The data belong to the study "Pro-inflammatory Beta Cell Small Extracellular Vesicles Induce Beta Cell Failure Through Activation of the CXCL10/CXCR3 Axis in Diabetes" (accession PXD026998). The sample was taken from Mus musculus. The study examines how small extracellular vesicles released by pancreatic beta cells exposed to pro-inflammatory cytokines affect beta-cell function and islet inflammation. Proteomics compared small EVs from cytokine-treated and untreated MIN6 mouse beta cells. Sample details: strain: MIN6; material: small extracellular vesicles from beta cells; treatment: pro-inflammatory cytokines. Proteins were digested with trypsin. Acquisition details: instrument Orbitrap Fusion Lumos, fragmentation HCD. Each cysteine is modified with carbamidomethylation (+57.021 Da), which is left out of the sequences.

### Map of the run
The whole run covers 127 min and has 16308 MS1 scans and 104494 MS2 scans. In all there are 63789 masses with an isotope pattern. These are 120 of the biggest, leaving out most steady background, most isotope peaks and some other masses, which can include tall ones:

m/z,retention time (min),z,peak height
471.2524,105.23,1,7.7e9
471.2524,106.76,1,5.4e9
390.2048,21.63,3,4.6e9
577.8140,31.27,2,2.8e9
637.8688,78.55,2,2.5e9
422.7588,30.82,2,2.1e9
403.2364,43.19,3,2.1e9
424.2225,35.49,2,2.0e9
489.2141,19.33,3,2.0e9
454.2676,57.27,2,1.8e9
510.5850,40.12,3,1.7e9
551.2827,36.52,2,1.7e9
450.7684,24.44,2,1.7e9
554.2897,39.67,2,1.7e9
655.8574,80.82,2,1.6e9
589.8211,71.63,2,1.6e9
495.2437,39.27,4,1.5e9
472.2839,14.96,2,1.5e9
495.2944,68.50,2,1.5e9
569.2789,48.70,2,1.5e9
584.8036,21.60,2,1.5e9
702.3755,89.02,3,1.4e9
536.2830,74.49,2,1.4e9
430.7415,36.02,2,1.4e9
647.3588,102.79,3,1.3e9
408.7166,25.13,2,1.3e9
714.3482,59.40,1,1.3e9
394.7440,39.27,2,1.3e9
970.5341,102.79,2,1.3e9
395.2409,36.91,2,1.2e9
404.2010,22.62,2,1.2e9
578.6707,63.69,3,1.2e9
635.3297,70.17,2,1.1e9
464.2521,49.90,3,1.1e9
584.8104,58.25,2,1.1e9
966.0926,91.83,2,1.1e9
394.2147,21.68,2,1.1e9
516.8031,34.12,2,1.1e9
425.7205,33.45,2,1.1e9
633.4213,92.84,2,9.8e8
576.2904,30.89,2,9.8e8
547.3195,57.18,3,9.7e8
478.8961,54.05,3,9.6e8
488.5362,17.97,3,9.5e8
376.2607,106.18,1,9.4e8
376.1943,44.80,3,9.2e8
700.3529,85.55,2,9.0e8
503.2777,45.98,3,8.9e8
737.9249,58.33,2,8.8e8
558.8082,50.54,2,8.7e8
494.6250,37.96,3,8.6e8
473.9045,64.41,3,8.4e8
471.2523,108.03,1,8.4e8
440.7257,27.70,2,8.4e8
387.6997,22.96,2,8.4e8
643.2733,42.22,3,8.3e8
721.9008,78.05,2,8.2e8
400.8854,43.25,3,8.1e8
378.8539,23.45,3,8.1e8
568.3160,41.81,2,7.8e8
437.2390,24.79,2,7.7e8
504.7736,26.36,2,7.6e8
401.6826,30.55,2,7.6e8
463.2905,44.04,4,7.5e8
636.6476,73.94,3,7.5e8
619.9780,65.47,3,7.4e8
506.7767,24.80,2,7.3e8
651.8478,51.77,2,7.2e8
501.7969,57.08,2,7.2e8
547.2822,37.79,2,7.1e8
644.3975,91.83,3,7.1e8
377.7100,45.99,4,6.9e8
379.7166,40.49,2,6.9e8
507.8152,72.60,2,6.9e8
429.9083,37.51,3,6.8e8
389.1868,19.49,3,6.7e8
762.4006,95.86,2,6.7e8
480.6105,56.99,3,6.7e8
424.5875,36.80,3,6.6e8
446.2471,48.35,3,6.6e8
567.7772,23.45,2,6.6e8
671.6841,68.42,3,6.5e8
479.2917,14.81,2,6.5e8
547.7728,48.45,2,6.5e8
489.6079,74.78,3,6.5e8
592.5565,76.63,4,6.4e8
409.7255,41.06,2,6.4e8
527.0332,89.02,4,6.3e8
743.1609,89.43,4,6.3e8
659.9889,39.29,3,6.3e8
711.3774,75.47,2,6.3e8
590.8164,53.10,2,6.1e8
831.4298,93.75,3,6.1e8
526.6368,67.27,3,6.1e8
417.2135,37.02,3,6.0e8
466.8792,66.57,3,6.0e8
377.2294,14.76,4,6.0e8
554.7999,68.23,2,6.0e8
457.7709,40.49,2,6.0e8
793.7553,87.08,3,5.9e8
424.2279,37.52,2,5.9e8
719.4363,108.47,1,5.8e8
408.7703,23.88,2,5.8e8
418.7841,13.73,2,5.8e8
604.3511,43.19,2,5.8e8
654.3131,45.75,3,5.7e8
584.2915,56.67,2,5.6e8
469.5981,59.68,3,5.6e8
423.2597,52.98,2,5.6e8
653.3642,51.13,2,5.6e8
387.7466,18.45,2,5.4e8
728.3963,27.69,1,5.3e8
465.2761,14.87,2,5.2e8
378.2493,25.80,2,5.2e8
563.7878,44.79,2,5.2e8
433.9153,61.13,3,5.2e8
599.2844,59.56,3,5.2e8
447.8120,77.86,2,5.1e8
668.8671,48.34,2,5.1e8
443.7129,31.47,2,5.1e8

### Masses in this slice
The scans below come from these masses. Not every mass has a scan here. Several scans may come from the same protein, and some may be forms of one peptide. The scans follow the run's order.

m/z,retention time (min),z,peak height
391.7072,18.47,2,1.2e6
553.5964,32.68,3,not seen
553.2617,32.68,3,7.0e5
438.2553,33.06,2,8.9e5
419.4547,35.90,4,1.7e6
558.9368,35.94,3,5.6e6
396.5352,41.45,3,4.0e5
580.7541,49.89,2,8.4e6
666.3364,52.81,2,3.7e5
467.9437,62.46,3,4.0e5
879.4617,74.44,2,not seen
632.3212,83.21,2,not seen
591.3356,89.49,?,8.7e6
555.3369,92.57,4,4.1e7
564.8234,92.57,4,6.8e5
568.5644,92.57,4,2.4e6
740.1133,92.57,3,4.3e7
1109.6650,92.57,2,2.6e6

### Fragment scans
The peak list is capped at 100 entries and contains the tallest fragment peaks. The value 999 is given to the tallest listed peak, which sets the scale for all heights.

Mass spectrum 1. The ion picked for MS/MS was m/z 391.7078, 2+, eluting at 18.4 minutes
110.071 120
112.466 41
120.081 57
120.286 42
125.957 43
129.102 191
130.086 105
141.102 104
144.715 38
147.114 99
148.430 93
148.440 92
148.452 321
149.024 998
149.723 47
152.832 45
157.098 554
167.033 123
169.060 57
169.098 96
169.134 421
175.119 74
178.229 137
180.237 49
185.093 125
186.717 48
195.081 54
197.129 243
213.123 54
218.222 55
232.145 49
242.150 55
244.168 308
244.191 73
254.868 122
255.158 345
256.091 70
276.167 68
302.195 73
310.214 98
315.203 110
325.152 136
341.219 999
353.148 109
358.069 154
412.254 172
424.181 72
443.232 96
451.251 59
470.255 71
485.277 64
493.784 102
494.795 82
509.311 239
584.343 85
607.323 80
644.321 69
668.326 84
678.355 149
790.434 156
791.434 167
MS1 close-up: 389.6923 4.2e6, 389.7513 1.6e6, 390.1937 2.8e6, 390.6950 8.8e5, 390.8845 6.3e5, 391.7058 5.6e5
Interpreted peaks: 147.114 (y_1 +K); 244.168 (y_2 +P); 341.219 (y_3 +P); 412.254 (y_4 +A); 509.311 (y_5 +P); 255.158 (y_5^2); 129.102 (y_1-18); 130.086 (y_1-17); 169.060 (b_2-18); 256.091 (b_3-18); 353.148 (b_4-18); 424.181 (b_5-18)
Shortlist:
1) EGSPAPPK	99%

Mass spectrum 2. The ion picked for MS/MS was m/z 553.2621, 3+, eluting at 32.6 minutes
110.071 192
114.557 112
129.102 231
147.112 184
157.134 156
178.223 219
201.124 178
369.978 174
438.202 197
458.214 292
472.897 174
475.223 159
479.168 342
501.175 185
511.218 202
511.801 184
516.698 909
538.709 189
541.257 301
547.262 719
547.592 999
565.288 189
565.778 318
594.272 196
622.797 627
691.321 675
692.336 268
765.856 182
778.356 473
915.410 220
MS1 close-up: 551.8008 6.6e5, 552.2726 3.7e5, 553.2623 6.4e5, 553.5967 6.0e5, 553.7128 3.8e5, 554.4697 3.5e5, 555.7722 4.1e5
Interpreted peaks: 147.112 (y_1 +K); 594.272 (y_6); 691.321 (y_7 +P); 778.356 (y_8 +S); 915.410 (y_9 +H); 458.214 (y_9^2); 565.288 (y_11^2 +IT); 622.797 (y_12^2 +D); 129.102 (y_1-18); 511.218 (b_5-18); 475.223 (b_9-18^2); 547.262 (prec-18^3); 547.592 (prec-17^3); 110.071 (immonium H)
Shortlist:
1) QGDLDITHSPSSGSEK	90%

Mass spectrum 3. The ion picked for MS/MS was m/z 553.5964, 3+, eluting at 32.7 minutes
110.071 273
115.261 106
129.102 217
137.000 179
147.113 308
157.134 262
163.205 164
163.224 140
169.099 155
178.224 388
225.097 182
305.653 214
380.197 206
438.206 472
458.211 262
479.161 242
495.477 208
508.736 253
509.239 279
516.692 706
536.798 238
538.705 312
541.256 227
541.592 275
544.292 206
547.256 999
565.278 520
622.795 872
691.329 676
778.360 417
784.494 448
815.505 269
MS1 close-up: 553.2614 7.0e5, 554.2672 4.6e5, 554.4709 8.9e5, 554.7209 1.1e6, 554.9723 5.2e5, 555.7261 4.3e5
Interpreted peaks: 147.113 (y_1 +K); 691.329 (y_7); 778.360 (y_8 +S); 458.211 (y_9^2 +H); 508.736 (y_10^2 +T); 565.278 (y_11^2 +I); 622.795 (y_12^2 +D); 129.102 (y_1-18); 547.256 (prec-18^3); 225.097 (internal HS); 110.071 (immonium H); 509.239 (y_10^2 iso1)
Shortlist:
1) QGDLDITHSPSSGSEK picked at isotope +1	90%

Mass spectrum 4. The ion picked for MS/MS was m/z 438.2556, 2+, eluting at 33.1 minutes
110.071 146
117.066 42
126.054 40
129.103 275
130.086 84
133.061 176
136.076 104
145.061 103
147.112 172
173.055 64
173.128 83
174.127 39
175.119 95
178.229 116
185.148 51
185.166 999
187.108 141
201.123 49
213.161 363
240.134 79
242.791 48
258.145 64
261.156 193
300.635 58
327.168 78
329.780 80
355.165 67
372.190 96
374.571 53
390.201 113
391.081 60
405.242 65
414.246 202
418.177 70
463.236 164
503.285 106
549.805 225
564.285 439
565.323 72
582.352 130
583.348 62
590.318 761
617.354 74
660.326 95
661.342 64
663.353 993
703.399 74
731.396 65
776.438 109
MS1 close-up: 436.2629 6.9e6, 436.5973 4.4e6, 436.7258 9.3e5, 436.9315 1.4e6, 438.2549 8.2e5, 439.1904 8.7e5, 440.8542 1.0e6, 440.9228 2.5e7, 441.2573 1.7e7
Interpreted peaks: 147.112 (y_1 +K); 463.236 (y_4 +GCV); 564.285 (y_5 +T); 663.353 (y_6 +V); 776.438 (y_7 +I); 213.161 (b_2 +VI); 129.103 (y_1-18); 130.086 (y_1-17); 185.166 (a_2); 173.128 (internal VT-28); 201.123 (internal VT); 240.134 (internal VTG-18); 258.145 (internal VTG); 418.177 (internal VTGC)
Shortlist:
1) VIVTGCVK	99%

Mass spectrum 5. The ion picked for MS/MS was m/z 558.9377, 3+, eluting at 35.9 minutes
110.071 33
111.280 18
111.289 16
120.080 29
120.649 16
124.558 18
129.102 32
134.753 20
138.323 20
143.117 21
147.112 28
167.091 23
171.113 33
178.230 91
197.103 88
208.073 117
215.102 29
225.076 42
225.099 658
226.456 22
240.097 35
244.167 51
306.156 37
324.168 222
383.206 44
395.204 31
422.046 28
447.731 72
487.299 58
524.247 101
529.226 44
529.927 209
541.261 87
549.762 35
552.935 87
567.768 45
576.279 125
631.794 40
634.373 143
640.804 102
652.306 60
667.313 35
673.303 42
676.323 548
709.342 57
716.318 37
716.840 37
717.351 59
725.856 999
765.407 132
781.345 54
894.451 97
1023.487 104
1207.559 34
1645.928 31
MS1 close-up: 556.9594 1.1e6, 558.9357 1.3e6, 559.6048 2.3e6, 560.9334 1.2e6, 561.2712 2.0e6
Interpreted peaks: 147.112 (y_1 +K); 244.167 (y_2 +P); 487.299 (y_4 +RS); 634.373 (y_5 +F); 765.407 (y_6 +M); 383.206 (y_6^2); 894.451 (y_7 +E); 447.731 (y_7^2); 1023.487 (y_8 +E); 576.279 (y_9^2 +Q); 640.804 (y_10^2 +E); 676.323 (y_11^2 +A); 725.856 (y_12^2 +V); 529.927 (y_13^3 +H); 225.099 (b_2 +SH); 324.168 (b_3 +V); 395.204 (b_4 +A); 524.247 (b_5 +E); 652.306 (b_6 +Q); 781.345 (b_7 +E); 716.318 (b_12^2); 129.102 (y_1-18); 567.768 (y_9-17^2); 631.794 (y_10-18^2); 667.313 (y_11-18^2); 716.840 (y_12-18^2); 717.351 (y_12-17^2); 306.156 (b_3-18); 197.103 (a_2); 552.935 (prec-18^3); 143.117 (internal VA-28); 171.113 (internal VA); 110.071 (immonium H); 120.080 (immonium F)
Shortlist:
1) SHVAEQEEMFRSPK	99%

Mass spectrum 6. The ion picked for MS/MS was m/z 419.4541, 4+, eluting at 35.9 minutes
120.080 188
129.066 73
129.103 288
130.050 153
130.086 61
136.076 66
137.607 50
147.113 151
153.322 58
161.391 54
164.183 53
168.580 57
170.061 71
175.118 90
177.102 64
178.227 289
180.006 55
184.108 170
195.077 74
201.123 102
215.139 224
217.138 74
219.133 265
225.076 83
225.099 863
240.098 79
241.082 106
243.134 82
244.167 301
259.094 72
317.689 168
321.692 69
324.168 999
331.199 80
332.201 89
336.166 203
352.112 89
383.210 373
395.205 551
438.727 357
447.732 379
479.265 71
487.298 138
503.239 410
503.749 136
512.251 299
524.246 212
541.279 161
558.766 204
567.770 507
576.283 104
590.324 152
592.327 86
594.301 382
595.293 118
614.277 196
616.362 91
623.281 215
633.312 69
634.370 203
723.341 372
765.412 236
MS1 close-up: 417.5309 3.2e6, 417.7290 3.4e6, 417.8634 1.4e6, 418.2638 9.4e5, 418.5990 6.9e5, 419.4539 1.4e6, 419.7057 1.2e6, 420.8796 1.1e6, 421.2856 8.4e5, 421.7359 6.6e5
The same neutral mass as scan 5, at another charge and at about the same time. The peaks in common include scan 5's y_1, y_2, y_4, y_5, y_6, y_6^2, y_7^2 and y_9^2.
Interpreted peaks: 147.113 (y_1 +K); 244.167 (y_2 +P); 331.199 (y_3 +S); 487.298 (y_4 +R); 634.370 (y_5 +F); 317.689 (y_5^2); 765.412 (y_6 +M); 383.210 (y_6^2); 447.732 (y_7^2 +E); 512.251 (y_8^2 +E); 576.283 (y_9^2 +Q); 225.099 (b_2 +SH); 324.168 (b_3 +V); 395.205 (b_4 +A); 524.246 (b_5 +E); 129.103 (y_1-18); 130.086 (y_1-17); 616.362 (y_5-18); 438.727 (y_7-18^2); 503.239 (y_8-18^2); 567.770 (y_9-17^2); 241.082 (internal EE-18); 259.094 (internal EE); 120.080 (immonium F)
Shortlist:
1) SHVAEQEEMFRSPK	99%

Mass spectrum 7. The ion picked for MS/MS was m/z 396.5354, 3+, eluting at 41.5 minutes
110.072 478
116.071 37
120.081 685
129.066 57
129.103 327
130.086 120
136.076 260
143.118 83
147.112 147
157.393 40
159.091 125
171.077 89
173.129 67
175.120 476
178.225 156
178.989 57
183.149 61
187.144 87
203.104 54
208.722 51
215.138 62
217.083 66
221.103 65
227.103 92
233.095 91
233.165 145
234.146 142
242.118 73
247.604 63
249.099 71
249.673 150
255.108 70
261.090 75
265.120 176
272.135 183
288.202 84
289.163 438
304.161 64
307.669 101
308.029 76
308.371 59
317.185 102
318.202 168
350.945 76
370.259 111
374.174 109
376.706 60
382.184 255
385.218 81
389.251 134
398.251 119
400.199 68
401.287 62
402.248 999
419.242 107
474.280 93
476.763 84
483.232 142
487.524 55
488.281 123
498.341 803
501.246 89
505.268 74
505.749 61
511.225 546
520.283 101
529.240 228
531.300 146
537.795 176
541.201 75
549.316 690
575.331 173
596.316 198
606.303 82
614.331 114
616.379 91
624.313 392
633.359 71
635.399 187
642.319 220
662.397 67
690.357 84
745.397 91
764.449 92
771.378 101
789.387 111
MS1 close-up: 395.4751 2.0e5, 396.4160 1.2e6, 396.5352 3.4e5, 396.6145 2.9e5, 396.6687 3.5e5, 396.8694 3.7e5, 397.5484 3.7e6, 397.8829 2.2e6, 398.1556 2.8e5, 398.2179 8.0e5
Interpreted peaks: 175.120 (y_1 +R); 288.202 (y_2 +I); 401.287 (y_3 +I); 498.341 (y_4 +P); 249.673 (y_4^2); 635.399 (y_5 +H); 318.202 (y_5^2); 764.449 (y_6 +E); 261.090 (b_2 +ME); 233.095 (a_2); 110.072 (immonium H); 136.076 (immonium Y)
Shortlist:
1) MEYEHPIIR	99%

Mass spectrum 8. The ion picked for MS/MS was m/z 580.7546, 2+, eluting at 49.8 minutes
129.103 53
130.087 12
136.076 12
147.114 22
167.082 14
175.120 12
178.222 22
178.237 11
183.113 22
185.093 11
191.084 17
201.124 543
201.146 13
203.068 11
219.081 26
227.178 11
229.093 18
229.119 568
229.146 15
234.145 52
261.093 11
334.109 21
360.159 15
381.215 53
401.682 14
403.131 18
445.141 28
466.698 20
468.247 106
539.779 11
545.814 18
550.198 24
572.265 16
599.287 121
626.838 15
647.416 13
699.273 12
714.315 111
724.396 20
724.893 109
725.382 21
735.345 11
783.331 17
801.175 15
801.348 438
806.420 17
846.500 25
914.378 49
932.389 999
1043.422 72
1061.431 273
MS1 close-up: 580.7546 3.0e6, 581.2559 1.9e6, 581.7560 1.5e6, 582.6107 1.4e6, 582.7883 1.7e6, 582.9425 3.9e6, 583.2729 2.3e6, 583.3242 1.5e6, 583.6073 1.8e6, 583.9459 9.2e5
Interpreted peaks: 147.114 (y_1 +K); 234.145 (y_2 +S); 381.215 (y_3 +F); 468.247 (y_4 +S); 599.287 (y_5 +M); 714.315 (y_6 +D); 801.348 (y_7 +S); 932.389 (y_8 +M); 466.698 (y_8^2); 1061.431 (y_9 +E); 229.119 (b_2 +VE); 360.159 (b_3 +M); 129.103 (y_1-18); 130.087 (y_1-17); 783.331 (y_7-18); 914.378 (y_8-18); 1043.422 (y_9-18); 201.124 (a_2); 191.084 (internal MS-28); 203.068 (internal SD); 219.081 (internal MS); 261.093 (internal EM); 334.109 (internal MSD)
Shortlist:
1) VEMSDMSFSK	99%

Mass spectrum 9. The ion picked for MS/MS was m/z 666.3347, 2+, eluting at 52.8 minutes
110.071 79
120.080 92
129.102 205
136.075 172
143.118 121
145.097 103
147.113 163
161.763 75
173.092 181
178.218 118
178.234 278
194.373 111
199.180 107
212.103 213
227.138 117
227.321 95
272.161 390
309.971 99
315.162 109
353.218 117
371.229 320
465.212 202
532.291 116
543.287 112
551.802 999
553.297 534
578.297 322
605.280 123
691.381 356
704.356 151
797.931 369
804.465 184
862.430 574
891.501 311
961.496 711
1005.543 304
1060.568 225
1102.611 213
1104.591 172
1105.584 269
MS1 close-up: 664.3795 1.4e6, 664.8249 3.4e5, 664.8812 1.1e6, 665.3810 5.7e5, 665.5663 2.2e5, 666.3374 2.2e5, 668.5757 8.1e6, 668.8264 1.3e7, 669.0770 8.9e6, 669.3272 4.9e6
Interpreted peaks: 147.113 (y_1 +K); 465.212 (y_4 +TGC); 578.297 (y_5 +L); 691.381 (y_6 +L); 804.465 (y_7 +I); 891.501 (y_8 +S); 1005.543 (y_9 +N); 551.802 (y_10^2 +P); 129.102 (y_1-18); 543.287 (y_10-17^2); 272.161 (internal LTG)
Shortlist:
1) DNPNSILLTGCK	99%

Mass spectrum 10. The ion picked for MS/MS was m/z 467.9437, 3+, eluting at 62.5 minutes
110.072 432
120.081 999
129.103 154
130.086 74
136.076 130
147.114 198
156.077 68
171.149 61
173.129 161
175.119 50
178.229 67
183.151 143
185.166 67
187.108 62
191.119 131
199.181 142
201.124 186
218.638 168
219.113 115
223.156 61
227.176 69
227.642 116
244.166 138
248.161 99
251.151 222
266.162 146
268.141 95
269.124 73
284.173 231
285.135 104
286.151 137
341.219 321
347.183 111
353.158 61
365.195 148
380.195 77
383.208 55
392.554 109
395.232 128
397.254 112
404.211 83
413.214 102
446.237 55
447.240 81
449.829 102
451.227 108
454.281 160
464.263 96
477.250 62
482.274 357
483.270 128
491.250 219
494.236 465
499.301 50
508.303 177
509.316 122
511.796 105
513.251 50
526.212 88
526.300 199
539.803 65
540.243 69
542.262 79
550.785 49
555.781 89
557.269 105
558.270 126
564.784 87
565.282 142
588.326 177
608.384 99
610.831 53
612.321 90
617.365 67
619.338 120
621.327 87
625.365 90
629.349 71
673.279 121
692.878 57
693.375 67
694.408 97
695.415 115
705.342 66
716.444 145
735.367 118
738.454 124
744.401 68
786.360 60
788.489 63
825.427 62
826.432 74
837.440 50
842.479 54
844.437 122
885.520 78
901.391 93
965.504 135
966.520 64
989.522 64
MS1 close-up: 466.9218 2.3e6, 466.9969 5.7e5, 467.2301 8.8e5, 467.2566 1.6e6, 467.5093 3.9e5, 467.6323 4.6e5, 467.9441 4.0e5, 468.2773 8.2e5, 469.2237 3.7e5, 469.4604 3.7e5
Interpreted peaks: 147.114 (y_1 +K); 837.440 (y_6); 965.504 (y_7 +Q); 539.803 (y_8^2 +L); 588.326 (y_9^2 +P); 392.554 (y_9^3); 227.176 (b_2 +LL); 694.408 (b_6); 129.103 (y_1-18); 130.086 (y_1-17); 199.181 (a_2); 136.076 (immonium Y)
Shortlist:
1) LLPLQEEIYRK	90%

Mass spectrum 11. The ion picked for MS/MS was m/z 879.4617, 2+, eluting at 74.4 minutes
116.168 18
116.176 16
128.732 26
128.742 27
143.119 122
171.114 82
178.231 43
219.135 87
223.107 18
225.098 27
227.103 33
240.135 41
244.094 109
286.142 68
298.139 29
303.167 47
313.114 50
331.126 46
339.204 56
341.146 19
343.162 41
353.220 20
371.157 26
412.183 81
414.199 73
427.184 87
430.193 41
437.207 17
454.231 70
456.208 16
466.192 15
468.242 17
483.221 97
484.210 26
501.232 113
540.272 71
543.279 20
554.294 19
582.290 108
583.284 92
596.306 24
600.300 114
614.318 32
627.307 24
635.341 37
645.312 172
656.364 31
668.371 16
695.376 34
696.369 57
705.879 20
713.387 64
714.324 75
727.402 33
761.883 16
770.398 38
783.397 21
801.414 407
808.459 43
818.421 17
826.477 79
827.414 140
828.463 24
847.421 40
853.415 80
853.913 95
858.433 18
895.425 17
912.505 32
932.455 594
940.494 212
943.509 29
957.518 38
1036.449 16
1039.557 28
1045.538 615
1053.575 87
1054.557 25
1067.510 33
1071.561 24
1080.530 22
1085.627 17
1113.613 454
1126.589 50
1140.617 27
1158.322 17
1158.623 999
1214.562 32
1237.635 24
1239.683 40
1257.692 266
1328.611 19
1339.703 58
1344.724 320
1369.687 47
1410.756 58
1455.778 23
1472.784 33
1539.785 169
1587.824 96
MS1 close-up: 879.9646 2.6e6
Interpreted peaks: 219.135 (y_2 +LS); 645.312 (y_6); 801.414 (y_7 +R); 932.455 (y_8 +M); 1045.538 (y_9 +L); 1158.623 (y_10 +L); 1257.692 (y_11 +V); 1344.724 (y_12 +S); 1472.784 (y_13 +Q); 1587.824 (y_14 +D); 171.114 (b_2 +AV); 286.142 (b_3 +D); 414.199 (b_4 +Q); 501.232 (b_5 +S); 600.300 (b_6 +V); 713.387 (b_7 +L); 826.477 (b_8 +L); 957.518 (b_9 +M); 1113.613 (b_10 +R); 1339.703 (b_12 +PE); 1410.756 (b_13 +A); 705.879 (b_13^2); 1539.785 (b_14 +E); 770.398 (b_14^2); 627.307 (y_6-18); 783.397 (y_7-18); 1140.617 (y_10-18); 1239.683 (y_11-18); 483.221 (b_5-18); 484.210 (b_5-17); 582.290 (b_6-18); 695.376 (b_7-18); 808.459 (b_8-18); 761.883 (b_14-17^2); 818.421 (b_15-17^2); 143.119 (a_2); 227.103 (internal PE); 244.094 (internal DQ); 298.139 (internal PEA); 313.114 (internal DQS-18); 331.126 (internal DQS); 343.162 (internal VDQ); 427.184 (internal PEAE); 430.193 (internal VDQS); 540.272 (internal PEAEL)
Shortlist:
1) AVDQSVLLMRPEAELS	99%

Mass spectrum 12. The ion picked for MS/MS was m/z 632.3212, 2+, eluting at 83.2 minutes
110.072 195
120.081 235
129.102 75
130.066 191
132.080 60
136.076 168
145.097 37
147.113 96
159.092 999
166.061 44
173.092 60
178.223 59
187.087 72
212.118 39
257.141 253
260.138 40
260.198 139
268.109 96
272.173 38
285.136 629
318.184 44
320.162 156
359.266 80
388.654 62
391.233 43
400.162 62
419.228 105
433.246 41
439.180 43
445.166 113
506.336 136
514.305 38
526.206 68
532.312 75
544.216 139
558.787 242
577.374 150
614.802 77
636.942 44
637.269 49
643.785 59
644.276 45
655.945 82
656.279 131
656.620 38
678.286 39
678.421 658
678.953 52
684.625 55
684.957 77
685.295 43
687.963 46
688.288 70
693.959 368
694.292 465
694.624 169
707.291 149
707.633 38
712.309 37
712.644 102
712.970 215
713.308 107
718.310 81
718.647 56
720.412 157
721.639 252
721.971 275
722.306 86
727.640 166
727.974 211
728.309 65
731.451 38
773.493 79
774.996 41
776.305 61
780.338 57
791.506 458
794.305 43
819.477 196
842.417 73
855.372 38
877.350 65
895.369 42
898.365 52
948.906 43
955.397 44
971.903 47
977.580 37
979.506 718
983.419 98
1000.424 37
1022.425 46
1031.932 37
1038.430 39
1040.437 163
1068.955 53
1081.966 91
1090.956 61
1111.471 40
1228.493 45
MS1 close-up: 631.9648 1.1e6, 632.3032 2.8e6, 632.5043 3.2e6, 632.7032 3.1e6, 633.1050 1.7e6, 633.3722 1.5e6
Interpreted peaks: 272.173 (y_2 +PR); 720.412 (y_6); 819.477 (y_7 +V); 979.506 (y_8 +C); 558.787 (y_9^2 +H); 285.136 (b_2 +FH); 445.166 (b_3 +C); 257.141 (a_2); 110.072 (immonium H); 120.081 (immonium F)
Shortlist:
1) FHCVSFTLPR	99%

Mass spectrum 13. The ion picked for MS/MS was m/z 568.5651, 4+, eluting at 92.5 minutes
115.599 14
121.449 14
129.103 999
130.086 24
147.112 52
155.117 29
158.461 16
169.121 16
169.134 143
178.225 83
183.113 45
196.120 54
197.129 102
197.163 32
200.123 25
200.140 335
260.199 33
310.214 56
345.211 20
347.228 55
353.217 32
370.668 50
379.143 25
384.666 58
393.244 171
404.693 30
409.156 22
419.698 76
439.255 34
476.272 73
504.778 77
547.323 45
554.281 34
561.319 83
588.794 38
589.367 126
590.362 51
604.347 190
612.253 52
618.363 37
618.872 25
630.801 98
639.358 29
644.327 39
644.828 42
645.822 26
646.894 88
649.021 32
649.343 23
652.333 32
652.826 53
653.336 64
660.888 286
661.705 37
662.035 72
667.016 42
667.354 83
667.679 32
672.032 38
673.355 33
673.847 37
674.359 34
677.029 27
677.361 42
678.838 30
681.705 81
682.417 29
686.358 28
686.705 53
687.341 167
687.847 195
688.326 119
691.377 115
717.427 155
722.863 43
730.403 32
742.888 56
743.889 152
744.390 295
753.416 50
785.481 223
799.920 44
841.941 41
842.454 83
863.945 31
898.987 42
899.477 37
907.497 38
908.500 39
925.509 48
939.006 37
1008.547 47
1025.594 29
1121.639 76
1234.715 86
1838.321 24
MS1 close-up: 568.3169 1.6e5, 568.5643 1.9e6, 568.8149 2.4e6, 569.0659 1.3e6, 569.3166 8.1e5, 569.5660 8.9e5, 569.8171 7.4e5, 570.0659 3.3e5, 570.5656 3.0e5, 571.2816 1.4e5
Interpreted peaks: 147.112 (y_1 +K); 260.199 (y_2 +L); 347.228 (y_3 +S); 476.272 (y_4 +E); 589.367 (y_5 +L); 785.481 (y_7 +PV); 393.244 (y_7^2); 691.377 (y_18^3); 200.140 (b_2 +AK); 630.801 (b_11^2); 687.341 (b_12^2 +L); 743.889 (b_13^2 +L); 841.941 (b_15^2 +PV); 129.103 (y_1-18); 130.086 (y_1-17); 590.362 (y_11-17^2); 183.113 (b_2-17); 678.838 (b_12-17^2); 310.214 (internal PVL); 439.255 (internal PVLE); 687.847 (b_12^2 iso1)
Shortlist:
1) AKPVLEDLRQGLLPVLESLK + an iron(III) ion in place of three protons (+52.911 Da) (site open)	40%

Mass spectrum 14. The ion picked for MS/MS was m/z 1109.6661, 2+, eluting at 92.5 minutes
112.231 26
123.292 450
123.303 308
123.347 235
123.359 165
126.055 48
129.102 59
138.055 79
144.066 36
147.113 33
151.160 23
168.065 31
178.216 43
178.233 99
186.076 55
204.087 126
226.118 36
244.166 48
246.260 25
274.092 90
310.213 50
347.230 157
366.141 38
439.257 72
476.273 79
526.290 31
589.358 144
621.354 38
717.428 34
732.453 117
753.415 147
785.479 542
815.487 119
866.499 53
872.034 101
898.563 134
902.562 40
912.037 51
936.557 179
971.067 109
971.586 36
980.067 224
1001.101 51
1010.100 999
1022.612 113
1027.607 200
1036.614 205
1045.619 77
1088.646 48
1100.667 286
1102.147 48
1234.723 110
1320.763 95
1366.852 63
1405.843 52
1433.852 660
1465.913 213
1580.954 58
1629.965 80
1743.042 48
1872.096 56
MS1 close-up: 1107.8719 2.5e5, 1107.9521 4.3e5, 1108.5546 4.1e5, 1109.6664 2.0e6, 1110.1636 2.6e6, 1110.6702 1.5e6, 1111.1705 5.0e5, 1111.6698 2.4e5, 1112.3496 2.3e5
Interpreted peaks: 147.113 (y_1 +K); 347.230 (y_3 +SL); 476.273 (y_4 +E); 589.358 (y_5 +L); 785.479 (y_7 +PV); 898.563 (y_8 +L); 1465.913 (y_13); 1580.954 (y_14 +D); 912.037 (y_16^2 +LE); 1010.100 (y_18^2 +PV); 753.415 (b_7); 866.499 (b_8 +L); 1022.612 (b_9 +R); 1320.763 (b_12 +QGL); 1433.852 (b_13 +L); 717.428 (b_13^2); 1629.965 (b_15 +PV); 815.487 (b_15^2); 1743.042 (b_16 +L); 872.034 (b_16^2); 1872.096 (b_17 +E); 936.557 (b_17^2); 980.067 (b_18^2 +S); 1036.614 (b_19^2 +L); 129.102 (y_1-18); 1001.101 (y_18-18^2); 971.067 (b_18-18^2); 1027.607 (b_19-18^2); 1100.667 (prec-18^2); 310.213 (internal PVL); 439.257 (internal PVLE); 526.290 (internal PVLES)
Shortlist:
1) AKPVLEDLRQGLLPVLESLK	98%

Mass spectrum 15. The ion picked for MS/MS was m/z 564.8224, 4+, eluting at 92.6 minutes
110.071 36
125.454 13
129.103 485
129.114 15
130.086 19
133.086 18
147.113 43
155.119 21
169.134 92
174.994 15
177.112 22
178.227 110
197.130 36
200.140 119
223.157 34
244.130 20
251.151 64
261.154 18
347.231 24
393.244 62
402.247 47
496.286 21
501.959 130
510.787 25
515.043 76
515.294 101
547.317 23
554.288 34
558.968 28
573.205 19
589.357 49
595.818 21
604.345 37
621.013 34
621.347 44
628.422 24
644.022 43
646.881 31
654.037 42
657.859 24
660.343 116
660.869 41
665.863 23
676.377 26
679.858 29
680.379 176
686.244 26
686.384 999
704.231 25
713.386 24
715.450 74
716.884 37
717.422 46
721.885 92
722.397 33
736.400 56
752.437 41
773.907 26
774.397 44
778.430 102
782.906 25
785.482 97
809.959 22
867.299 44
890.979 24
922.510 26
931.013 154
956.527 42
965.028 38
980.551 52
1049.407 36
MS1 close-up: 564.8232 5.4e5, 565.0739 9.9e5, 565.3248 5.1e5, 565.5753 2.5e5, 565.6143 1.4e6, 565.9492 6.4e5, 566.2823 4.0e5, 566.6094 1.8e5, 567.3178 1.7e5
Interpreted peaks: no ion series assigned
Shortlist: no confident match

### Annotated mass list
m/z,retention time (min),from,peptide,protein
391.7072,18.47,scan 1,EGSPAPPK,Parp14
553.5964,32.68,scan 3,QGDLDITHSPSSGSEK picked at isotope +1,Parp14
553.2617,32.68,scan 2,QGDLDITHSPSSGSEK,Parp14
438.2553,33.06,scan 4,VIVTGCVK,Parp14
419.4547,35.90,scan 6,SHVAEQEEMFRSPK,-
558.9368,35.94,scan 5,SHVAEQEEMFRSPK,-
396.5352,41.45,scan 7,MEYEHPIIR,Ercc6l
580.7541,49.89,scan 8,VEMSDMSFSK,B2m
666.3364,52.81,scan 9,DNPNSILLTGCK,Parp14
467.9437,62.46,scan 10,LLPLQEEIYRK,Ercc6l
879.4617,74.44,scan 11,AVDQSVLLMRPEAELS,-
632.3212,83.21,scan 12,FHCVSFTLPR,-
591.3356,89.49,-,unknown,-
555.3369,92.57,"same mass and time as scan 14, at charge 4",AKPVLEDLRQGLLPVLESLK,-
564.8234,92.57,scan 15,unknown,-
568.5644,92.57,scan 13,AKPVLEDLRQGLLPVLESLK with an iron(III) ion in place of three protons (+52.911 Da); the site is not settled (only a guess),-
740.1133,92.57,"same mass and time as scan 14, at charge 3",AKPVLEDLRQGLLPVLESLK,-
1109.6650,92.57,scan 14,AKPVLEDLRQGLLPVLESLK,-

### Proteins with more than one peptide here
- Scans 1, 2, 3, 4 and 9: 4 peptides of Protein mono-ADP-ribosyltransferase PARP14 (Parp14, Q2EMV9). These scans cover residues 120-135, 643-650, 707-718 and 1398-1405 of its 1817 residues.
- Scans 7 and 10: 2 peptides of DNA excision repair protein ERCC-6-like (Ercc6l, Q8BHK9). These scans cover residues 289-297 and 374-384 of its 1240 residues.